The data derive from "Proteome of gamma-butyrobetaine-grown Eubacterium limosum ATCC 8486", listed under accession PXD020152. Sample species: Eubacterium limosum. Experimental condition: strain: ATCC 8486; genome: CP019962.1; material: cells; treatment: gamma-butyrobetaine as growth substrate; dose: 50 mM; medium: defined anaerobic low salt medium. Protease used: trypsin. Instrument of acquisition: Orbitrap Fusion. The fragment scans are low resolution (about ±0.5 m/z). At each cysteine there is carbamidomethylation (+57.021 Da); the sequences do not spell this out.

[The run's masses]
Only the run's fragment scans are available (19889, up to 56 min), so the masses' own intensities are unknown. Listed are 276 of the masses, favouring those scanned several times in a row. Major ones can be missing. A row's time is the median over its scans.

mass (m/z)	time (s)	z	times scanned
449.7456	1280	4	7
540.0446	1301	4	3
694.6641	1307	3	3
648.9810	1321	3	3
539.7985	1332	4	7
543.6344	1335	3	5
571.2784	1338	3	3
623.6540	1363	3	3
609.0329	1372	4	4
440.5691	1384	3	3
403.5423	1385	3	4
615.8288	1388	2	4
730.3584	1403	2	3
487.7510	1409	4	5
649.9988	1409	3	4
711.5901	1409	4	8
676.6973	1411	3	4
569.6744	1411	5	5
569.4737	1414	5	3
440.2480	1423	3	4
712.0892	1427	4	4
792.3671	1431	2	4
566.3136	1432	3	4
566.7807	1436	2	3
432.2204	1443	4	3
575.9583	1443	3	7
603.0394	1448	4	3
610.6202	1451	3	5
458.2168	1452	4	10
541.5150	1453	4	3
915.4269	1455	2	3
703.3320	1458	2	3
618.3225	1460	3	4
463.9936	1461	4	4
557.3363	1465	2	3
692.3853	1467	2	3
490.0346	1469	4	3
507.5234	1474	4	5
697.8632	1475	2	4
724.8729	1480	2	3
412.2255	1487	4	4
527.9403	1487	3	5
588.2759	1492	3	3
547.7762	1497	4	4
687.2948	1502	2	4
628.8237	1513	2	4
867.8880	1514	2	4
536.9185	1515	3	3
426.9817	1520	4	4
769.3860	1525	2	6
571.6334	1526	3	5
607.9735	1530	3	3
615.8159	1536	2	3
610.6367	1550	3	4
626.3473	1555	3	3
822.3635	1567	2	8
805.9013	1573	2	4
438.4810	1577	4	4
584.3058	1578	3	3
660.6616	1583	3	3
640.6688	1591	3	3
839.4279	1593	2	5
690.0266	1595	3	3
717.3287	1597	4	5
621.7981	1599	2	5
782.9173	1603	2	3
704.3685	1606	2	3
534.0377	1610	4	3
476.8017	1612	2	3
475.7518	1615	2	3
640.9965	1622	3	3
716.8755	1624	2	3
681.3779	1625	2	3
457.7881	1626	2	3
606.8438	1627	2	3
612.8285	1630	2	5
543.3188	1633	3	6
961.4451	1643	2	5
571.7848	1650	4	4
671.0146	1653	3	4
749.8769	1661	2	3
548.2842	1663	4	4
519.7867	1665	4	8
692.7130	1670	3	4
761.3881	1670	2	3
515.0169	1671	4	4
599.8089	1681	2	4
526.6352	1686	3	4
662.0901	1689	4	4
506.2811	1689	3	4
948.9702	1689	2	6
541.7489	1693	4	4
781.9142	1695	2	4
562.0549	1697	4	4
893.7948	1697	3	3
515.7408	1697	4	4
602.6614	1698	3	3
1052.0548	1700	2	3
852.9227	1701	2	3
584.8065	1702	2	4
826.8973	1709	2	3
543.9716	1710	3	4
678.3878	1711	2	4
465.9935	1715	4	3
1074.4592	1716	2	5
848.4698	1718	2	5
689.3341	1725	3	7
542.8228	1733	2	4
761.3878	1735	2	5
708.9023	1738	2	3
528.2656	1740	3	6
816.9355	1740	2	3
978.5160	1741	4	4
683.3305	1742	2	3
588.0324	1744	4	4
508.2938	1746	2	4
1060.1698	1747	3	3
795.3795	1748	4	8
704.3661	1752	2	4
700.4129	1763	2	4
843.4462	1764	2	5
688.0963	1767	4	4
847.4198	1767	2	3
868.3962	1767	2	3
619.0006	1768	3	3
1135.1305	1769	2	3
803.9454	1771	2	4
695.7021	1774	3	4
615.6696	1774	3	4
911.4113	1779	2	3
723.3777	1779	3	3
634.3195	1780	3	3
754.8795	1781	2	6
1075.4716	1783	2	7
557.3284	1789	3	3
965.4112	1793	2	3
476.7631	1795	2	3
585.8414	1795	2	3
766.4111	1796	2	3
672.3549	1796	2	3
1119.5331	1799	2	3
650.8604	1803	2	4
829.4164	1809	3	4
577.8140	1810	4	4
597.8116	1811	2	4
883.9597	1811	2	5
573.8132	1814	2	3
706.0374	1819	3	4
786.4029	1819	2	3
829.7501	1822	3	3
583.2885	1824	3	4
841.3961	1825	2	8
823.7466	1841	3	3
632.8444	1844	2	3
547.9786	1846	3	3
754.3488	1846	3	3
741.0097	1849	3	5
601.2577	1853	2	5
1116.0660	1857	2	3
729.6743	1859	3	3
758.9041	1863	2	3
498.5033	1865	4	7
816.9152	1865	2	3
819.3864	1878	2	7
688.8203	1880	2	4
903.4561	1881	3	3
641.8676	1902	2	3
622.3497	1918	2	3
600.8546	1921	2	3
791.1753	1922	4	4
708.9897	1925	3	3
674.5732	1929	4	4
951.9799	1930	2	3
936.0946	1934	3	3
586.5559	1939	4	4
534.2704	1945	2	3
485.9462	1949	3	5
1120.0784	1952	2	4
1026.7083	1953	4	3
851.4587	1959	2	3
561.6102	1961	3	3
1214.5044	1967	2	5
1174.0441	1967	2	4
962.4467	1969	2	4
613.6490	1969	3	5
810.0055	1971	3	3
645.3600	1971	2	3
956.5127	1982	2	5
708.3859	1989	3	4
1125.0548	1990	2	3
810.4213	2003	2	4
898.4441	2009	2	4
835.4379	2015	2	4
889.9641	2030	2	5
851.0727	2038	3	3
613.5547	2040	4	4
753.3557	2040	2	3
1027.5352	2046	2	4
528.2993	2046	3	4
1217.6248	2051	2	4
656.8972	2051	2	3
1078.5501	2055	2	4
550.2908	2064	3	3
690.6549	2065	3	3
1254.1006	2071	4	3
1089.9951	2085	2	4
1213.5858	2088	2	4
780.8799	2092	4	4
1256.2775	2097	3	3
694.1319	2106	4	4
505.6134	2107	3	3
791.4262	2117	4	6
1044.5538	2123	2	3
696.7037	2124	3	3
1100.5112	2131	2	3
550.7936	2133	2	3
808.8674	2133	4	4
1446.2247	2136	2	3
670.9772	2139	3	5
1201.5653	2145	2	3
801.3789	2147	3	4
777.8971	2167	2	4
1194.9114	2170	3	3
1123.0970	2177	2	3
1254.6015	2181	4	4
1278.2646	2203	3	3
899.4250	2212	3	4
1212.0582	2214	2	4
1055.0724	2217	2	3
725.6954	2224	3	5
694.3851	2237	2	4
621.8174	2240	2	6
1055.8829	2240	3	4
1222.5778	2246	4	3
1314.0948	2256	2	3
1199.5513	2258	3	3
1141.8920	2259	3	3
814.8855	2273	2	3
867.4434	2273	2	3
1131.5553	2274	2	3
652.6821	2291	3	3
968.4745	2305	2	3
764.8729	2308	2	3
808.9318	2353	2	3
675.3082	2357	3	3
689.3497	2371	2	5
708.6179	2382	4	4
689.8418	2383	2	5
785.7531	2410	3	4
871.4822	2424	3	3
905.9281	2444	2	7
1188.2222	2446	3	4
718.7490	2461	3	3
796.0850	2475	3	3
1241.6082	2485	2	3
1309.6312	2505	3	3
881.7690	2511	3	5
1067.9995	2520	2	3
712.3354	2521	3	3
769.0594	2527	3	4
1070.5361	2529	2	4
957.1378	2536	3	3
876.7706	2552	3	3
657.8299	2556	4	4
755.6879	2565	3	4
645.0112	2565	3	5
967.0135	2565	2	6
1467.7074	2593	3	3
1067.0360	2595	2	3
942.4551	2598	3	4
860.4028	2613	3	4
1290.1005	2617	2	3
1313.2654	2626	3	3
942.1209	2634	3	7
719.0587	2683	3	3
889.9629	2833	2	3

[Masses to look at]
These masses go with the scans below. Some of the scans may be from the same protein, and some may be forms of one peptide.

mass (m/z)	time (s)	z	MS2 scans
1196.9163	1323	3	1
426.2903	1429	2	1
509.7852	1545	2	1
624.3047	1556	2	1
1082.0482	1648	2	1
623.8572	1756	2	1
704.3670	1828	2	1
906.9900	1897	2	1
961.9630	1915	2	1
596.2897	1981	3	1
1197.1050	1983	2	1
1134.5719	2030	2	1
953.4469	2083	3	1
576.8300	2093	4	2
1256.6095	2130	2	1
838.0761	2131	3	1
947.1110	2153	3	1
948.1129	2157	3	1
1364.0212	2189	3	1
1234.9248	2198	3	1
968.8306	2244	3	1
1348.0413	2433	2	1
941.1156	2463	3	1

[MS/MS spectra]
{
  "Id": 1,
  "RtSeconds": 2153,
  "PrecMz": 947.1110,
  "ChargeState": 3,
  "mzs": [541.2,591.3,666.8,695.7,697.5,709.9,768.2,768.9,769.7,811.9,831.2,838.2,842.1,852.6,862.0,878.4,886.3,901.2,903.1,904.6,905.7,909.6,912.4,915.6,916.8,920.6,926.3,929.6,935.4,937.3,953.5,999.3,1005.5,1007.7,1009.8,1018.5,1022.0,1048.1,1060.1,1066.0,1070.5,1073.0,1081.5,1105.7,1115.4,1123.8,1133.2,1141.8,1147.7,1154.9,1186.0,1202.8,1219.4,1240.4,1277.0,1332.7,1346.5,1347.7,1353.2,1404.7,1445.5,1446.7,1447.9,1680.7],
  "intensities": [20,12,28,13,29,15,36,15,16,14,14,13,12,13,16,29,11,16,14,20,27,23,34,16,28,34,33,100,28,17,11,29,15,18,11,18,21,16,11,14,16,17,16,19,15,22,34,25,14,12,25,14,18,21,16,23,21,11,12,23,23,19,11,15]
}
Annotation:
591.3,y5+
878.4,y8+
697.5,y13++
912.4,y17++
1005.5,y19++
1105.7,y21++
886.3,b9+
1332.7,b13+
666.8,b13++
1445.5,b14+
1346.5,b26++
1446.7,b14+ 13C
Candidate: DN(+0.98)GIEVLSGEVAM(+15.99)IPSTETSLSEEDAK at M+1, 0.55
Source protein: Probable transcriptional regulatory protein B2M23_19885 (B2M23_19885, A0AAC9QY05), if the peptide is right

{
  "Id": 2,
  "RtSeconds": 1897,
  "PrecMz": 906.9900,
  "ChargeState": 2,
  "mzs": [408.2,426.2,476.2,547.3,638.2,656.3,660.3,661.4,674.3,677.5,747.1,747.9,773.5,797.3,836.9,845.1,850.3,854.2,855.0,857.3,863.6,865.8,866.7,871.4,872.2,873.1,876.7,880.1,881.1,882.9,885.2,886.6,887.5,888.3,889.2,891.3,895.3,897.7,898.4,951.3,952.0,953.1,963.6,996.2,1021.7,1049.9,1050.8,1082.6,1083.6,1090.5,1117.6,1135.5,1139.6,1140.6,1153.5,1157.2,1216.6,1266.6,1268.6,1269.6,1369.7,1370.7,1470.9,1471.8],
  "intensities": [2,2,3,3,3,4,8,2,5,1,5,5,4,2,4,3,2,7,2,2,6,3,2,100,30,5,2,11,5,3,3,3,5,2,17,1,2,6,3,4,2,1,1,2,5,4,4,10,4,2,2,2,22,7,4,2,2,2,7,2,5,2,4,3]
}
Annotation:
476.2,y6+
547.3,y7+
660.3,y8+
773.5,y9+
886.6,y10+
1082.6,y12+
1139.6,y13+
1268.6,y14+
1369.7,y15+
1470.9,y16+
674.3,b7+
1153.5,b12+
426.2,b5-H2O+
656.3,b7-H2O+
1135.5,b12-H2O+
661.4,y8+ 13C
1083.6,y12+ 13C
1140.6,y13+ 13C
1269.6,y14+ 13C
1370.7,y15+ 13C
1471.8,y16+ 13C
Candidate: EAAATTEGPVLILAGAGSGK, 0.99
Source protein: ATP-dependent DNA helicase (pcrA, A0AAC9QUP8)

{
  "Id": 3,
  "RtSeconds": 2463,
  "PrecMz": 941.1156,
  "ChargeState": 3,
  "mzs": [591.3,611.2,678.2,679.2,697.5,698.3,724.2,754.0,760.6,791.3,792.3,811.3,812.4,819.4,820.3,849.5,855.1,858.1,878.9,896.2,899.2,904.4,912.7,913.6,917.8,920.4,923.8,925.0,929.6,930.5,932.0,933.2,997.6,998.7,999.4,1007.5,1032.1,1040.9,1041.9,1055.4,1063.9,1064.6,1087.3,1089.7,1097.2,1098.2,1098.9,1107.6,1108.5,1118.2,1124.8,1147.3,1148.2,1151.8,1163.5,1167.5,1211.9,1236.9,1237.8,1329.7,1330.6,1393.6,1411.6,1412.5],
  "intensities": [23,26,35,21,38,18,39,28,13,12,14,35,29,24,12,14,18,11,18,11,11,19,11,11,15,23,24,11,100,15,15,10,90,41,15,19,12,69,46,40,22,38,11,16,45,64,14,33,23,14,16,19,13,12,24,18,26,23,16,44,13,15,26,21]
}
Annotation:
591.3,y5+
678.2,y6+
791.3,y7+
1393.6,y13+
697.5,y13++
754.0,y14++
819.4,y15++
855.1,y16++
904.4,y17++
997.6,y19++
1040.9,y20++
1147.3,y22++
1211.9,y23++
611.2,b6-NH3+
1167.5,b12-NH3+
Candidate: DNGIEVLSGEVAMIPSTETSLSEEDAK, 0.99
Source protein: Probable transcriptional regulatory protein B2M23_19885 (B2M23_19885, A0AAC9QY05)

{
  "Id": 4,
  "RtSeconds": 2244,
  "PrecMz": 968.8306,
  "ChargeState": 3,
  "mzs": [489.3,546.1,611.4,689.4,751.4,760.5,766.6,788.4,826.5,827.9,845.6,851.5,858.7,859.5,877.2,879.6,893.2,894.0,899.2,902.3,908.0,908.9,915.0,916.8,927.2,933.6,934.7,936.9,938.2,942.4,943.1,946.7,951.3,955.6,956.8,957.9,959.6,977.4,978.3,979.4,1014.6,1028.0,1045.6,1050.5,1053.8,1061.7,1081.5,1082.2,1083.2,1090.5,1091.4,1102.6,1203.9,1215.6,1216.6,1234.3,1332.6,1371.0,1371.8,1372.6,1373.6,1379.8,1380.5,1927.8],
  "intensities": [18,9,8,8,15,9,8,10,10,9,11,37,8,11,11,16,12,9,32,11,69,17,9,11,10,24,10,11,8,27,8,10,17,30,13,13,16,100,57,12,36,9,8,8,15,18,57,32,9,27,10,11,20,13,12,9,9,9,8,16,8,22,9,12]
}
Annotation:
751.4,y7+
977.4,y9+
489.3,y9++
1090.5,y10+
546.1,y10++
1332.6,y12+
788.4,y14++
845.6,y15++
902.3,y16++
1102.6,b11+
1215.6,b12+
851.5,b16++
908.0,b17++
1379.8,b26++
893.2,y16-H2O++
899.2,b17-H2O++
955.6,b18-H2O++
978.3,y9+ 13C
1091.4,y10+ 13C
1216.6,b12+ 13C
Candidate: VLVSEDGSTTLIDNQELLPEGTIFDAK, 0.90
Source protein: Peptidase C1A papain C-terminal domain-containing protein (B2M23_13730, A0AAC9QVJ9)

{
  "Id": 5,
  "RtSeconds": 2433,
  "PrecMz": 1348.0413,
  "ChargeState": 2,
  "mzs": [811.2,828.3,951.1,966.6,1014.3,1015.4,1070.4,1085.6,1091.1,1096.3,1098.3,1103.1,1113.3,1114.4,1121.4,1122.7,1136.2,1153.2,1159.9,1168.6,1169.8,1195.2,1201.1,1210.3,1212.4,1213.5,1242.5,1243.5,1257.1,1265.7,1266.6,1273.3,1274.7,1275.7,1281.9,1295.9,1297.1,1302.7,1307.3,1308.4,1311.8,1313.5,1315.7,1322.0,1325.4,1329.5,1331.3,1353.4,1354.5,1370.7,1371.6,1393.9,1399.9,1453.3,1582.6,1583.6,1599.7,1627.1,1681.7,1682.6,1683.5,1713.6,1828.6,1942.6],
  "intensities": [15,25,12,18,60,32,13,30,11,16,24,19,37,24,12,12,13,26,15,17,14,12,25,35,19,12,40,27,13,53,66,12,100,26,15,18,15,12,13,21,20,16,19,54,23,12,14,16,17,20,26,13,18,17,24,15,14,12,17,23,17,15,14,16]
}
Annotation:
828.3,y6+
1014.3,y7+
1113.3,y8+
1242.5,y9+
1370.7,y10+
1713.6,y13+
1103.1,y17++
1168.6,y18++
1212.4,b10+
1325.4,b11+
1582.6,b13+
1681.7,b14+
1210.3,b19++
1274.7,b20++
1308.4,b11-NH3+
1015.4,y7+ 13C
1114.4,y8+ 13C
1213.5,b10+ 13C
1243.5,y9+ 13C
1583.6,b13+ 13C
Candidate: MLDMFDDNDDIQEVWHNWNEE, 0.99
Source protein: Probable transcriptional regulatory protein B2M23_19885 (B2M23_19885, A0AAC9QY05)

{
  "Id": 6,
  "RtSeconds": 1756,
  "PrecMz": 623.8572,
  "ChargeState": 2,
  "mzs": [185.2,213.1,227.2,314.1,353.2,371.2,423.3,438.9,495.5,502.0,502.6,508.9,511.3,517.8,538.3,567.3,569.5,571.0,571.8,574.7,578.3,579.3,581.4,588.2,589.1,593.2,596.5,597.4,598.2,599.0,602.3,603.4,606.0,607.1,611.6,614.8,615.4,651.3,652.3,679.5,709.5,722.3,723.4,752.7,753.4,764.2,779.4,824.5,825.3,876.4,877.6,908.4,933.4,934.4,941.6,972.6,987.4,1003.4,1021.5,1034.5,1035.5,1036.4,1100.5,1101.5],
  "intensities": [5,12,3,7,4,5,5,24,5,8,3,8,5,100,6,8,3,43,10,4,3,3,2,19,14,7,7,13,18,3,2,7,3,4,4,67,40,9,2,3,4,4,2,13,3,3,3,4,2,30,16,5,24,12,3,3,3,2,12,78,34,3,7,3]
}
Annotation:
423.3,y3+
538.3,y4+
651.3,y5+
722.3,y6+
779.4,y7+
876.4,y8+
438.9,y8++
933.4,y9+
1034.5,y10+
517.8,y10++
567.3,y11++
213.1,b2+
314.1,b3+
371.2,b4+
709.5,b8+
824.5,b9+
987.4,b10+
1100.5,b11+
508.9,y10-H2O++
353.2,b4-H2O+
578.3,b7-H2O+
185.2,a2+
614.8,prec-H2O++
652.3,y5+ 13C
825.3,b9+ 13C
877.6,y8+ 13C
934.4,y9+ 13C
1035.5,y10+ 13C
1101.5,b11+ 13C
Candidate: LVTGPGAIDYIK, 0.99
Source protein: Alcohol dehydrogenase (B2M23_12405, A0AAC9QV87)

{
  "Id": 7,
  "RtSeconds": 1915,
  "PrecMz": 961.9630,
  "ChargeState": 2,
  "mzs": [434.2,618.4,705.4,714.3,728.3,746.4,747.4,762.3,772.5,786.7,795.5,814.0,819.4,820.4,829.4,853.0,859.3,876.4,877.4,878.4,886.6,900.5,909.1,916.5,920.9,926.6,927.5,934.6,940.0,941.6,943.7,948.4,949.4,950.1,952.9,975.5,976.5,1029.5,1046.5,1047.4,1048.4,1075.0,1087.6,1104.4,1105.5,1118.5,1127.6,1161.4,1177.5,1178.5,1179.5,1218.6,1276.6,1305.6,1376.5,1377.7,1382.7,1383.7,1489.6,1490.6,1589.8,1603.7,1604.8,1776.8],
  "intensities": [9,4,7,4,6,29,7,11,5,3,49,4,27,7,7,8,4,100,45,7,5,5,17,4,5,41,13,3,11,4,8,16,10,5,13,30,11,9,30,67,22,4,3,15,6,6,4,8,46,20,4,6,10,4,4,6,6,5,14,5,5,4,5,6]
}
Annotation:
434.2,y4+
618.4,y6+
705.4,y7+
762.3,y8+
819.4,y9+
876.4,y10+
975.5,y11+
1046.5,y12+
1177.5,y13+
1276.6,y14+
1377.7,y15+
1589.8,y17+
795.5,y17++
853.0,y18++
926.6,y19++
746.4,b7+
948.4,b9+
1047.4,b10+
1104.4,b11+
1161.4,b12+
1218.6,b13+
1305.6,b14+
1376.5,b15+
1489.6,b16+
1604.8,b17+
1776.8,b19+
728.3,b7-H2O+
1029.5,b10-H2O+ or y12-NH3+
952.9,prec-H2O++
747.4,b7+ 13C
820.4,y9+ 13C
949.4,b9+ 13C
976.5,y11+ 13C
1048.4,b10+ 13C
1105.5,b11+ 13C
1178.5,y13+ 13C
1490.6,b16+ 13C
Candidate: AFDPDTVMAVGGGSAIDATK, 0.99
Source protein: Alcohol dehydrogenase (B2M23_12405, A0AAC9QV87)

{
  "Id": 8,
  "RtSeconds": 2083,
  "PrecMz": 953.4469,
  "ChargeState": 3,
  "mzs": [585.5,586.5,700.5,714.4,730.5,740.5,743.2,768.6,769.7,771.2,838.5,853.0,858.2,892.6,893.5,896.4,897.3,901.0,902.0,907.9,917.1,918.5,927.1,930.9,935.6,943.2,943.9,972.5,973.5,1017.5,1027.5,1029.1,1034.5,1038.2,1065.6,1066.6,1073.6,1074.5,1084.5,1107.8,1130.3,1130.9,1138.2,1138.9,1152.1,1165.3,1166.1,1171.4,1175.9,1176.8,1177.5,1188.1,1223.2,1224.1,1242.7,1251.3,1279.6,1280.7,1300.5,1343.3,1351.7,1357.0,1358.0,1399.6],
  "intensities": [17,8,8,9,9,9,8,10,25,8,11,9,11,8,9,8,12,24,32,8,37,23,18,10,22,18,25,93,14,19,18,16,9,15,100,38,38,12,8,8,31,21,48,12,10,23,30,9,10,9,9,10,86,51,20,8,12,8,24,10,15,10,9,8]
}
Annotation:
740.5,y12++
972.5,y16++
1065.6,y18++
1130.3,y19++
1223.2,y21++
1279.6,y22++
1351.7,y24++
897.3,b10-H2O+
Candidate: GVSGIDAEGEPFYGPEEDKM(+15.99)LFDAIR, 0.90
Source protein: Uncharacterized protein (B2M23_05600, A0AAC9W5D8)

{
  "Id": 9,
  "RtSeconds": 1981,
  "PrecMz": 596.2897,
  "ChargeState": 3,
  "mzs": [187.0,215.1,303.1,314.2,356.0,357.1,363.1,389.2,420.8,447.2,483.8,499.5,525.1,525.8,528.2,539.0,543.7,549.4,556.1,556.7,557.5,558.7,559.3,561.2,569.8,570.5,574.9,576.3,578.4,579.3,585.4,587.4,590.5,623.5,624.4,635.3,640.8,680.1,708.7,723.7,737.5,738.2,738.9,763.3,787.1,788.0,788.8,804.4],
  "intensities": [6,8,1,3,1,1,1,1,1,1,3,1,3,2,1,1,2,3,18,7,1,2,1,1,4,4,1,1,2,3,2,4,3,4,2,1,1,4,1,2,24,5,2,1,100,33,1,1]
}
Annotation:
623.5,y10++
680.1,y11++
737.5,y12++
787.1,y13++
215.1,b2+
314.2,b3+
579.3,b10-H2O++
187.0,a2+
590.5,prec-H2O+++
Candidate: DVVDLEEFDLHVNDK, 0.99
Source protein: Uncharacterized protein (B2M23_05600, A0AAC9W5D8)

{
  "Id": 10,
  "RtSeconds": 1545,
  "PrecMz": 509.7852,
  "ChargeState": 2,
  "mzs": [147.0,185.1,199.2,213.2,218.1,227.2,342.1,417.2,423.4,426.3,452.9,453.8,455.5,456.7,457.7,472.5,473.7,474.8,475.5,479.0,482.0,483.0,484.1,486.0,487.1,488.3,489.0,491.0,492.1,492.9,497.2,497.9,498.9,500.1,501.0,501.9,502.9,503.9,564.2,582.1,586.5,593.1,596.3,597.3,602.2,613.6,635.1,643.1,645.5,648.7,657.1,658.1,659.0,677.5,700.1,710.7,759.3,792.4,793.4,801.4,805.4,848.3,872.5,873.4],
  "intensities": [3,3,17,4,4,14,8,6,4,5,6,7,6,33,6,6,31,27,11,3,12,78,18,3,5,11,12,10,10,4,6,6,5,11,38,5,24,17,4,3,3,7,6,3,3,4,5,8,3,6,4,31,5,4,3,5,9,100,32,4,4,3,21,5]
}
Annotation:
147.0,y1+
218.1,y2+
417.2,y4+
564.2,y5+
677.5,y6+
792.4,y7+
227.2,b2+
342.1,b3+
602.2,b5+
801.4,b7+
872.5,b8+
199.2,a2+
501.0,prec-H2O++
793.4,y7+ 13C
873.4,b8+ 13C
Candidate: LIDLM(+15.99)QAAK, 0.99
Source protein: Uncharacterized protein (B2M23_05600, A0AAC9W5D8)

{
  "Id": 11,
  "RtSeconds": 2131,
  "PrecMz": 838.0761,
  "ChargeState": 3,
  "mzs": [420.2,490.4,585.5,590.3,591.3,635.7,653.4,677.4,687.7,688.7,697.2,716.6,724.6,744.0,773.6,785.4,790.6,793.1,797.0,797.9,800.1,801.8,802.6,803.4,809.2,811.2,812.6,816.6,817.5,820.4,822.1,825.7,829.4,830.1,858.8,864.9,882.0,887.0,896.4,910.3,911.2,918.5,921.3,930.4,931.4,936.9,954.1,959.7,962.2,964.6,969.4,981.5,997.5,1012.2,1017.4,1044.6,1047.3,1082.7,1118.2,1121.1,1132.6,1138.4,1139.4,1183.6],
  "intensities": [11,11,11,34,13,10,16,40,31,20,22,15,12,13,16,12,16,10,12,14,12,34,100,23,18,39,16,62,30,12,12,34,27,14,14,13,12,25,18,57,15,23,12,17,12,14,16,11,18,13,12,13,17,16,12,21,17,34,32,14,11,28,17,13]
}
Annotation:
420.2,y4+
590.3,y6+
677.4,y7+
687.7,y14++
773.6,y16++
801.8,y17++
858.8,y18++
887.0,y19++
930.4,y20++
1012.2,y21++
910.3,b8+
1138.4,b11+
812.6,b16++
918.5,b18++
962.2,b19++
1047.3,b21++
1082.7,b22++
1118.2,b23++
1183.6,b24++
591.3,y6+ 13C
911.2,b8+ 13C
1139.4,b11+ 13C
Candidate: TCEVYSGIGGNPTTGEVLSGLAAMK, 0.90
Source protein: Alcohol dehydrogenase (B2M23_12405, A0AAC9QV87)

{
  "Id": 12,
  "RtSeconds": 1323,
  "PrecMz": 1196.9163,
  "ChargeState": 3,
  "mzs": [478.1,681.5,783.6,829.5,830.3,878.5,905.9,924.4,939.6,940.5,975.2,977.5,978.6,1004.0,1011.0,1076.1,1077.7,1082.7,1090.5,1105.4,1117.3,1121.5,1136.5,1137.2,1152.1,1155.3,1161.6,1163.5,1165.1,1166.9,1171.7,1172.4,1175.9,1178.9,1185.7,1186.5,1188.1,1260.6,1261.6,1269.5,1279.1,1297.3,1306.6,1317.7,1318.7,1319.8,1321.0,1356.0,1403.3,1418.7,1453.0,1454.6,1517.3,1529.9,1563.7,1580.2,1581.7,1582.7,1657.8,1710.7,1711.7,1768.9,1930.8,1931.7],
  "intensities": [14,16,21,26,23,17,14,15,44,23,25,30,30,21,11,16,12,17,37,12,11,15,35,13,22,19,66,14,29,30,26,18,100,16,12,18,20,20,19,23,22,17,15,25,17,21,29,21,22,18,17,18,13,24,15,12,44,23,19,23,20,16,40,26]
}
Annotation:
878.5,y7+
977.5,y8+
1090.5,y9+
1260.6,y11+
1657.8,y16+
829.5,y16++
939.6,y18++
1004.0,y19++
1136.5,y21++
1403.3,y25++
1453.0,y26++
1317.7,b13+
1418.7,b14+
1581.7,b15+
1710.7,b16+
1930.8,b18+
1306.6,b26++
1356.0,b27++
1186.5,b12-H2O+
1563.7,b15-H2O+
1077.7,b21-H2O++
1297.3,b26-H2O++
1261.6,y11+ 13C
1318.7,b13+ 13C
1582.7,b15+ 13C
1711.7,b16+ 13C
1931.7,b18+ 13C
Candidate: GAGELQGAVYEEITYEGYGPSGVAVIVQCLTDNK at M+1, 0.90
Source protein: Probable transcriptional regulatory protein B2M23_19885 (B2M23_19885, A0AAC9QY05)

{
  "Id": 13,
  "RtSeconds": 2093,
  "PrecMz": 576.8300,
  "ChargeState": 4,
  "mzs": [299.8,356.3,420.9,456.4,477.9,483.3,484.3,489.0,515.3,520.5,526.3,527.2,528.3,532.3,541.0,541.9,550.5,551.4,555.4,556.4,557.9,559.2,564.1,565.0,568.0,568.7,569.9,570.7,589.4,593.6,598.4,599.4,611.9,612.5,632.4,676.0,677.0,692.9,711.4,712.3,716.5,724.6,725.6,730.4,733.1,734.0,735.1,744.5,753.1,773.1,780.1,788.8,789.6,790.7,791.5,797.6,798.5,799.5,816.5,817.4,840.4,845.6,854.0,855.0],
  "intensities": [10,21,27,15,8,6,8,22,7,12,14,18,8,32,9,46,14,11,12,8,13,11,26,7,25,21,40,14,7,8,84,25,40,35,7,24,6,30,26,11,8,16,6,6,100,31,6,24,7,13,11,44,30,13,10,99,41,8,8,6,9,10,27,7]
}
Annotation:
484.3,y4+
555.4,y5+
611.9,y12++
676.0,y13++
733.1,y14++
797.6,y15++
532.3,y15+++
854.0,y16++
569.9,y16+++
456.4,b4+
527.2,b5+
598.4,b6+
299.8,b6++
711.4,b7+
356.3,b7++
840.4,b8+
420.9,b8++
477.9,b9++
541.9,b10++
528.3,b5+ 13C
599.4,b6+ 13C
712.3,b7+ 13C
Candidate: KVIDAALENQAAIDALIASHLK, 0.99
Source protein: Transcription antitermination protein NusB (nusB, A0AAC9QU37)

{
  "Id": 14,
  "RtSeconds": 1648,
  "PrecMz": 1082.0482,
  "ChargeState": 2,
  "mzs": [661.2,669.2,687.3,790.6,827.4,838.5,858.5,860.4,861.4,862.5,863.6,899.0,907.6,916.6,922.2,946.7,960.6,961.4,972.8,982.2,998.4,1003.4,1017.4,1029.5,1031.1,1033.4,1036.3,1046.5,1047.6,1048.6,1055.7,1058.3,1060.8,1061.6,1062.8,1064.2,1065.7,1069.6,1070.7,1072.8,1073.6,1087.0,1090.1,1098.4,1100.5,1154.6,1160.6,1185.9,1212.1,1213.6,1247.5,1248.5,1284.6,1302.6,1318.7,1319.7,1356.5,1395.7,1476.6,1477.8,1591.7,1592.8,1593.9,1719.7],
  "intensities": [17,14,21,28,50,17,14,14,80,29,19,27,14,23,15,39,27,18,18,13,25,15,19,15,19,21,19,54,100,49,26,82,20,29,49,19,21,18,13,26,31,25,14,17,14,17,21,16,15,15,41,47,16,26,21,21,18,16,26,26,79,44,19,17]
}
Annotation:
661.2,y6+
861.4,y8+
960.6,y9+
1047.6,y10+
1160.6,y11+
1247.5,y12+
1318.7,y13+
1476.6,y15+
1591.7,y16+
1719.7,y17+
860.4,y17++
946.7,y19++
982.2,y20++
687.3,b7+
916.6,b10+
1003.4,b11+
1302.6,b14+
1029.5,y10-H2O+
669.2,b7-H2O+
827.4,b9-H2O+
1098.4,b12-H2O+
1284.6,b14-H2O+
1072.8,prec-H2O++
862.5,y8+ 13C
961.4,y9+ 13C
1048.6,y10+ 13C
1319.7,y13+ 13C
1592.8,y16+ 13C
Candidate: LSATAQN(+0.98)GTASLSVAENTEVAK, 0.95
Source protein: Peptidase C1A papain C-terminal domain-containing protein (B2M23_13730, A0AAC9QVJ9)

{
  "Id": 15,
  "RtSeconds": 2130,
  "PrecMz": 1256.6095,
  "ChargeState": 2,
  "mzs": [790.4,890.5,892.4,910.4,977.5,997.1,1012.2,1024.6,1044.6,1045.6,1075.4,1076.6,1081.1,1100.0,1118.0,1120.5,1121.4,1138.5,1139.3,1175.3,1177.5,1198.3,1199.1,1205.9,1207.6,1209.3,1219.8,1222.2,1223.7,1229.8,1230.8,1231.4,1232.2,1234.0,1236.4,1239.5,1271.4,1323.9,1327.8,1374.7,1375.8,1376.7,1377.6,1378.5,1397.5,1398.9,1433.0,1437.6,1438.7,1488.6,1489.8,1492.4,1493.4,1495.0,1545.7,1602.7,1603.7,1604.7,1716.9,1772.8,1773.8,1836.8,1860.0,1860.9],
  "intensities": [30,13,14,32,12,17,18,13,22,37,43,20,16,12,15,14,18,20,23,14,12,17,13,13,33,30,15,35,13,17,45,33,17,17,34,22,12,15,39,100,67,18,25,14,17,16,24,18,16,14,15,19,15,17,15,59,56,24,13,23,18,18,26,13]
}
Same neutral mass as scan 11, at another charge and at about the same time. Recurring here: that scan's b8+, b11+ and y21++.
Annotation:
790.4,y8+
1075.4,y11+
1374.7,y14+
1545.7,y16+
1602.7,y17+
1772.8,y19+
1860.0,y20+
1012.2,y21++
910.4,b8+
1138.5,b11+
1437.6,b14+
892.4,b8-H2O+
1120.5,b11-H2O+
1121.4,b11-NH3+
1076.6,y11+ 13C
1375.8,y14+ 13C
1438.7,b14+ 13C
1603.7,y17+ 13C
1773.8,y19+ 13C
1860.9,y20+ 13C
Candidate: TCEVYSGIGGNPTTGEVLSGLAAMK, 0.90
Source protein: Alcohol dehydrogenase (B2M23_12405, A0AAC9QV87)

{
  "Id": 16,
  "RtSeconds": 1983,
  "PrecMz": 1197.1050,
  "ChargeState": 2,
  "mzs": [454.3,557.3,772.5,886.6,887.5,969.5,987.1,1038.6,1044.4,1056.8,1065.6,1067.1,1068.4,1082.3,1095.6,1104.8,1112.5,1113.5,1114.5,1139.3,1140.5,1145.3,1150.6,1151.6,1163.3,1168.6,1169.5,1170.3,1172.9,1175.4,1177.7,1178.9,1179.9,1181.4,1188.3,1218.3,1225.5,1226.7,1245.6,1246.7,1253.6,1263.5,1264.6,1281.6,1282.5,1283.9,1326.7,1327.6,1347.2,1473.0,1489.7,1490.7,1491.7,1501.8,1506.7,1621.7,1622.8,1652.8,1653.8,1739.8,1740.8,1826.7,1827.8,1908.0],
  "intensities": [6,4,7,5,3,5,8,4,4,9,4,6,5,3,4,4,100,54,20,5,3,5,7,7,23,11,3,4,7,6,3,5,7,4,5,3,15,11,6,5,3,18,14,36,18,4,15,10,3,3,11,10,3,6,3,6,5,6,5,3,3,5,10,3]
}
Annotation:
557.3,y5+
772.5,y7+
1112.5,y10+
1225.5,y11+
1326.7,y12+
1489.7,y13+
1652.8,y14+
1739.8,y15+
1826.7,y16+
1056.8,y19++
1168.6,b11+
1281.6,b12+
1506.7,b14+
1621.7,b15+
1908.0,b18+
1095.6,y10-NH3+
1150.6,b11-H2O+
1263.5,b12-H2O+
1253.6,a12+
1113.5,y10+ 13C
1169.5,b11+ 13C
1226.7,y11+ 13C
1264.6,b12-H2O+ 13C
1282.5,b12+ 13C
1327.6,y12+ 13C
1490.7,y13+ 13C
1622.8,b15+ 13C
1653.8,y14+ 13C
1740.8,y15+ 13C
Candidate: LPAGLDSSYYTLPQDTNAITPR, 0.99
Source protein: Peptidase C1A papain C-terminal domain-containing protein (B2M23_13730, A0AAC9QVJ9)

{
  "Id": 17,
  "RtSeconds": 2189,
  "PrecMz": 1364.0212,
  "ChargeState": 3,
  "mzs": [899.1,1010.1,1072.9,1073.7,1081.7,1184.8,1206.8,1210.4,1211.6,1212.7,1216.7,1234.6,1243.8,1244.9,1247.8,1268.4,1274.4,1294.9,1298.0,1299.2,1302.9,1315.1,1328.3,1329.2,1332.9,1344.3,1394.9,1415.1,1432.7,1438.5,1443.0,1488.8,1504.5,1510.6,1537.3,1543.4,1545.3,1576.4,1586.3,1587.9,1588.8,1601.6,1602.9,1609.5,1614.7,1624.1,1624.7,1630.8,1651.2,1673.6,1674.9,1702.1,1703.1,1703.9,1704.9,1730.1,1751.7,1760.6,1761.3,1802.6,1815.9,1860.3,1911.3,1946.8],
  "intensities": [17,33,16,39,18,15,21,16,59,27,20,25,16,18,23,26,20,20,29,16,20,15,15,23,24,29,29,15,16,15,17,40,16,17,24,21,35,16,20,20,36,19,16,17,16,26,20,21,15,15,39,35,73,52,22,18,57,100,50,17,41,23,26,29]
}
Annotation:
1211.6,y11+
1702.1,y15+
1294.9,y23++
1394.9,y25++
1587.9,y29++
1332.9,b26++
1488.8,b29++
1545.3,b30++
1651.2,b32++
1751.7,b34++
1072.9,b22++ or y19++
1212.7,y11+ 13C
Candidate: LSATAQN(+0.98)GTASLSVAENTEVAKEDFQNTPIVLSLTSEPR, 0.25; alternatively LSATAQNGTASLSVAEN(+0.98)TEVAKEDFQNTPIVLSLTSEPR, 0.05; alternatively LSATAQNGTASLSVAENTEVAKEDFQN(+0.98)TPIVLSLTSEPR, 0.05
Source protein: Peptidase C1A papain C-terminal domain-containing protein (B2M23_13730, A0AAC9QVJ9), if the peptide is right

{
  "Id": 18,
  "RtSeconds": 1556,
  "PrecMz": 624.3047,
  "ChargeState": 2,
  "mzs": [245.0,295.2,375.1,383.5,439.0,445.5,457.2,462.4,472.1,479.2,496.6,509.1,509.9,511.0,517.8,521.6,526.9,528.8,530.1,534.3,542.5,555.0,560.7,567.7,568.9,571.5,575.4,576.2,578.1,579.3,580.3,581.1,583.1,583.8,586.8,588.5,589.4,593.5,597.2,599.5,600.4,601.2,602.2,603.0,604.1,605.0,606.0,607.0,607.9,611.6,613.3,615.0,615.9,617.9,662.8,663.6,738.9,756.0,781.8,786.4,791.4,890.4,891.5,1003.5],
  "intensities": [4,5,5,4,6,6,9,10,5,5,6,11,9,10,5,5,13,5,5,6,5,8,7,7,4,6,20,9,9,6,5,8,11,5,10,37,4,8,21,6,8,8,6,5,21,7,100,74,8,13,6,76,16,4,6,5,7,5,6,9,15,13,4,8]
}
Annotation:
375.1,y3+
462.4,y4+
791.4,y7+
890.4,y8+
1003.5,y9+
245.0,b2+
457.2,b4+
786.4,b7+
615.0,prec-H2O++
891.5,y8+ 13C
Candidate: N(+0.98)EIVEEASVEK, 0.95
Source protein: ATP-dependent DNA helicase (pcrA, A0AAC9QUP8)

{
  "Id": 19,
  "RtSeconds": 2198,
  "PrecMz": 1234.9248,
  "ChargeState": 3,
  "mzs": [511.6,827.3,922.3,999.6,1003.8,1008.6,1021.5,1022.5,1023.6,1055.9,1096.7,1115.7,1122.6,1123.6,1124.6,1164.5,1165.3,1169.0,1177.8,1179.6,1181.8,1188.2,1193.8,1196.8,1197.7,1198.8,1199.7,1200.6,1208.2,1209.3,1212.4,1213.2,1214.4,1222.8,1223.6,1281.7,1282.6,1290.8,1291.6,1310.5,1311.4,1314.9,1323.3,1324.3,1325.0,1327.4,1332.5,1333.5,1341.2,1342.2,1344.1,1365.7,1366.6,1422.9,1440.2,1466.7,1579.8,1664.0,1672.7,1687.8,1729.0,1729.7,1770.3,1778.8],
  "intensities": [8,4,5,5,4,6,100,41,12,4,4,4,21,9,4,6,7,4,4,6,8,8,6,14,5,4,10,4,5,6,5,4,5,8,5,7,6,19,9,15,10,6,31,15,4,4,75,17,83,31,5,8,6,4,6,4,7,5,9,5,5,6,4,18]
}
Annotation:
827.3,y8+
1021.5,y10+
511.6,y10++
1310.5,y13+
1169.0,y22++
1440.2,y27++
1179.6,b12+
1365.7,b13+
1008.6,b19++
1341.2,b25++
1466.7,b28++
1672.7,b32++
1729.0,b33++
1778.8,b34++
1122.6,y11+ or b11+
1196.8,b22++ or y34+++
1290.8,y24++ or b24++
1332.5,b25-H2O++ or b25-NH3++
1022.5,y10+ 13C
1311.4,y13+ 13C
1366.6,b13+ 13C
Candidate: NASANHEVSIVGWDDTYGVDNFSTTPPGPGAWIVK at M+1, 0.95
Source protein: Peptidase C1A papain C-terminal domain-containing protein (B2M23_13730, A0AAC9QVJ9)

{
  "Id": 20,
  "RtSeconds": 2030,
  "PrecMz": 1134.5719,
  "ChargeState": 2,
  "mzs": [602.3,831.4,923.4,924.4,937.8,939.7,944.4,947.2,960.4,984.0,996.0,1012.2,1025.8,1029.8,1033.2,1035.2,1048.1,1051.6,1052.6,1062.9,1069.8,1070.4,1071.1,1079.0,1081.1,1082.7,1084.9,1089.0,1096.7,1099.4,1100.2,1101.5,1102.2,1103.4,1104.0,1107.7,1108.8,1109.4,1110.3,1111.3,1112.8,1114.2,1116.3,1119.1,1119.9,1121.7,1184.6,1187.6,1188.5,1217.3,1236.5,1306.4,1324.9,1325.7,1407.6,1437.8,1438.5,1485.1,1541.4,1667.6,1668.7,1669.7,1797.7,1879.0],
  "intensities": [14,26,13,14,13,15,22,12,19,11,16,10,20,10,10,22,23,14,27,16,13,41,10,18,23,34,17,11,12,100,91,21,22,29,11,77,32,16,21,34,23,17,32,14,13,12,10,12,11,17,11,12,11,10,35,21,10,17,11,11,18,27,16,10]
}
Annotation:
602.3,y7+
831.4,y9+
944.4,y10+
1187.6,y13+
1407.6,y15+
1667.6,y17+
939.7,y19++
996.0,y20++
1437.8,b14+
1188.5,y13+ 13C
Candidate: GGYLPIEMGYSGVITQGGGGQVK, 0.90
Source protein: Peptidase C1A papain C-terminal domain-containing protein (B2M23_13730, A0AAC9QVJ9)

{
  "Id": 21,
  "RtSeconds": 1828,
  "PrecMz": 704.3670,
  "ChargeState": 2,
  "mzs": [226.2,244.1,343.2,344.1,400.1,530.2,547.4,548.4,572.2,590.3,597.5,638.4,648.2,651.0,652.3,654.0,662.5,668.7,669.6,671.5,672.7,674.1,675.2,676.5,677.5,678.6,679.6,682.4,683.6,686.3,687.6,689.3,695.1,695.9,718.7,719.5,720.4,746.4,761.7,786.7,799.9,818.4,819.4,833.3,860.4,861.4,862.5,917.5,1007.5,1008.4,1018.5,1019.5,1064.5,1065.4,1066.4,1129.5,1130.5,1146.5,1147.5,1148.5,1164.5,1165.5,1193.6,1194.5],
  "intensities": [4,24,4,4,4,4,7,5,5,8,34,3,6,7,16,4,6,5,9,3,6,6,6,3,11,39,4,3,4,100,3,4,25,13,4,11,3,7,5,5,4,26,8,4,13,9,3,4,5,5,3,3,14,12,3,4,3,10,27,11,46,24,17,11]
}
Annotation:
244.1,y2+
343.2,y3+
400.1,y4+
547.4,y5+
746.4,y7+
860.4,y8+
1007.5,y9+
1064.5,y10+
1193.6,y11+
597.5,y11++
654.0,y12++
344.1,b3+
861.4,b8+
1008.4,b9+
1164.5,b11+
226.2,y2-H2O+
1146.5,b11-H2O+
1147.5,b11-NH3+
695.1,prec-H2O++
862.5,b8+ 13C
1148.5,b11-NH3+ 13C
1165.5,b11+ 13C
1194.5,y11+ 13C
Candidate: TIEGFNAQFGVPK, 0.99
Source protein: Alcohol dehydrogenase (B2M23_12405, A0AAC9QV87)

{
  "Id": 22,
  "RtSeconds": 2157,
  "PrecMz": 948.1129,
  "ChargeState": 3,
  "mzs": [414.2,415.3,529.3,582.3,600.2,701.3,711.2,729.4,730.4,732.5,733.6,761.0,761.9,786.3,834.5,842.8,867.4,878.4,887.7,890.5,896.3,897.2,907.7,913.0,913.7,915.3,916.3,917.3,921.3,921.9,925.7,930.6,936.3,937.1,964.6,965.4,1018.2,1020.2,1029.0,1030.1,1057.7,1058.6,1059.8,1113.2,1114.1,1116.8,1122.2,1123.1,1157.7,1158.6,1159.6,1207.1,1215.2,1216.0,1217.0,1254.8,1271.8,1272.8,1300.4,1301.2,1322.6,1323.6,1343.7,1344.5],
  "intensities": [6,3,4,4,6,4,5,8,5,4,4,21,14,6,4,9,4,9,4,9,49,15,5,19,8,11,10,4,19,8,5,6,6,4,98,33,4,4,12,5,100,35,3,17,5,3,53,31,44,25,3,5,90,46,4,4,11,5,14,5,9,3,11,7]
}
Relative to scan 8, the neutral mass is about 16.00 Da lighter. Shifted by that mass, divided by the ion's charge: that scan's y12++ to 732.5, y16++ to 964.6, y18++ to 1057.7, y19++ to 1122.2, y21++ to 1215.2.
Annotation:
732.5,y12++
761.0,y13++
842.8,y14++
964.6,y16++
1029.0,y17++
1057.7,y18++
1122.2,y19++
1157.7,y20++
1215.2,y21++
1271.8,y22++
1300.4,y23++
1343.7,y24++
896.3,y24+++
414.2,b5+
529.3,b6+
600.2,b7+
729.4,b8+
786.3,b9+
915.3,b10+
1322.6,b13+
1113.2,y19-H2O++
582.3,b7-H2O+
730.4,b8+ 13C
1323.6,b13+ 13C
Candidate: GVSGIDAEGEPFYGPEEDKMLFDAIR, 0.99
Source protein: Uncharacterized protein (B2M23_05600, A0AAC9W5D8)

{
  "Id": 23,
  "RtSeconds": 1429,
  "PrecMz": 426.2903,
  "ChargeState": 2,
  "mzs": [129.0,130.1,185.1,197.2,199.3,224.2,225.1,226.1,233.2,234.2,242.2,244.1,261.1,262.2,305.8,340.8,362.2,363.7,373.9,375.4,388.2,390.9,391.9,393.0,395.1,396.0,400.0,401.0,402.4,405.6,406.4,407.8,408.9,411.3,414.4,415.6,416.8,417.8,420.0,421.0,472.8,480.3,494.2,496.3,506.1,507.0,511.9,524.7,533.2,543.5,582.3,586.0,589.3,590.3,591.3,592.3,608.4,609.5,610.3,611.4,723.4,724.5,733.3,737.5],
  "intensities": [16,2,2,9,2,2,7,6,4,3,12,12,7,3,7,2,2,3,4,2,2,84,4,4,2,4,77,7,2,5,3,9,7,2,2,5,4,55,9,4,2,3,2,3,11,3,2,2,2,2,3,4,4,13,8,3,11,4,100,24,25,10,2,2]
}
Annotation:
244.1,y2+
400.0,y4+
610.3,y6+
723.4,y7+
242.2,b2+
608.4,b6+
129.0,y1-H2O+
496.3,y5-NH3+
224.2,b2-H2O+
225.1,b2-NH3+
590.3,b6-H2O+
401.0,y4+ 13C
609.5,b6+ 13C
611.4,y6+ 13C
724.5,y7+ 13C
Candidate: KLPIGVPK, 0.99
Source protein: Uncharacterized protein (B2M23_05600, A0AAC9W5D8)

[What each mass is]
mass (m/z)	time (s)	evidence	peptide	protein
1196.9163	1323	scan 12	GAGELQGAVYEEITYEGYGPSGVAVIVQCLTDNK at M+1	Probable transcriptional regulatory protein B2M23_19885 (A0AAC9QY05)
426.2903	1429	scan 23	KLPIGVPK	Uncharacterized protein (A0AAC9W5D8)
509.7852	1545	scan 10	LIDLM(+15.99)QAAK	Uncharacterized protein (A0AAC9W5D8)
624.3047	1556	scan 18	N(+0.98)EIVEEASVEK	pcrA
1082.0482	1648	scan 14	LSATAQN(+0.98)GTASLSVAENTEVAK	Peptidase C1A papain C-terminal domain-containing protein (A0AAC9QVJ9)
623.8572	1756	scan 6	LVTGPGAIDYIK	Alcohol dehydrogenase (A0AAC9QV87)
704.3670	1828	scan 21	TIEGFNAQFGVPK	Alcohol dehydrogenase (A0AAC9QV87)
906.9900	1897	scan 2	EAAATTEGPVLILAGAGSGK	pcrA
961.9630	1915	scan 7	AFDPDTVMAVGGGSAIDATK	Alcohol dehydrogenase (A0AAC9QV87)
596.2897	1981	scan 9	DVVDLEEFDLHVNDK	Uncharacterized protein (A0AAC9W5D8)
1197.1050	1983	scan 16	LPAGLDSSYYTLPQDTNAITPR	Peptidase C1A papain C-terminal domain-containing protein (A0AAC9QVJ9)
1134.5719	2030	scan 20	GGYLPIEMGYSGVITQGGGGQVK	Peptidase C1A papain C-terminal domain-containing protein (A0AAC9QVJ9)
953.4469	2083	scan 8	GVSGIDAEGEPFYGPEEDKM(+15.99)LFDAIR	Uncharacterized protein (A0AAC9W5D8)
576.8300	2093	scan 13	KVIDAALENQAAIDALIASHLK	nusB
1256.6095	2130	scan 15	TCEVYSGIGGNPTTGEVLSGLAAMK	Alcohol dehydrogenase (A0AAC9QV87)
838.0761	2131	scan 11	TCEVYSGIGGNPTTGEVLSGLAAMK	Alcohol dehydrogenase (A0AAC9QV87)
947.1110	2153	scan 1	DN(+0.98)GIEVLSGEVAM(+15.99)IPSTETSLSEEDAK at M+1 (uncertain)	Probable transcriptional regulatory protein B2M23_19885 (A0AAC9QY05), if the peptide is right
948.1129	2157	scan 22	GVSGIDAEGEPFYGPEEDKMLFDAIR	Uncharacterized protein (A0AAC9W5D8)
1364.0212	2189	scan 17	LSATAQN(+0.98)GTASLSVAENTEVAKEDFQNTPIVLSLTSEPR (only a guess)	Peptidase C1A papain C-terminal domain-containing protein (A0AAC9QVJ9), if the peptide is right
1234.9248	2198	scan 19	NASANHEVSIVGWDDTYGVDNFSTTPPGPGAWIVK at M+1	Peptidase C1A papain C-terminal domain-containing protein (A0AAC9QVJ9)
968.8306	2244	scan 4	VLVSEDGSTTLIDNQELLPEGTIFDAK	Peptidase C1A papain C-terminal domain-containing protein (A0AAC9QVJ9)
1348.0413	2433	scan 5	MLDMFDDNDDIQEVWHNWNEE	Probable transcriptional regulatory protein B2M23_19885 (A0AAC9QY05)
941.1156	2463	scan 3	DNGIEVLSGEVAMIPSTETSLSEEDAK	Probable transcriptional regulatory protein B2M23_19885 (A0AAC9QY05)

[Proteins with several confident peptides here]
- Scans 2 and 18: 2 peptides of ATP-dependent DNA helicase (pcrA, A0AAC9QUP8). These scans cover residues 13-32 and 648-658 of its 734 residues.
- Scans 3, 5 and 12: 3 peptides of Probable transcriptional regulatory protein B2M23_19885 (B2M23_19885, A0AAC9QY05). These scans cover residues 73-106, 190-216 and 221-241 of its 241 residues. Scan 1 may belong here too.
- Scans 4, 14, 16, 19 and 20: 5 peptides of Peptidase C1A papain C-terminal domain-containing protein (B2M23_13730, A0AAC9QVJ9). These scans cover residues 54-75, 299-333, 493-515, 610-631 and 664-690 of its 872 residues. Scan 17 may belong here too.
- Scans 6, 7, 11, 15 and 21: 4 peptides of Alcohol dehydrogenase (B2M23_12405, A0AAC9QV87). These scans cover residues 11-22, 57-101 and 313-325 of its 379 residues.
- Scans 8, 9, 10, 22 and 23: 4 peptides of Uncharacterized protein (B2M23_05600, A0AAC9W5D8). These scans cover residues 114-121, 341-366, 372-386 and 396-404 of its 404 residues.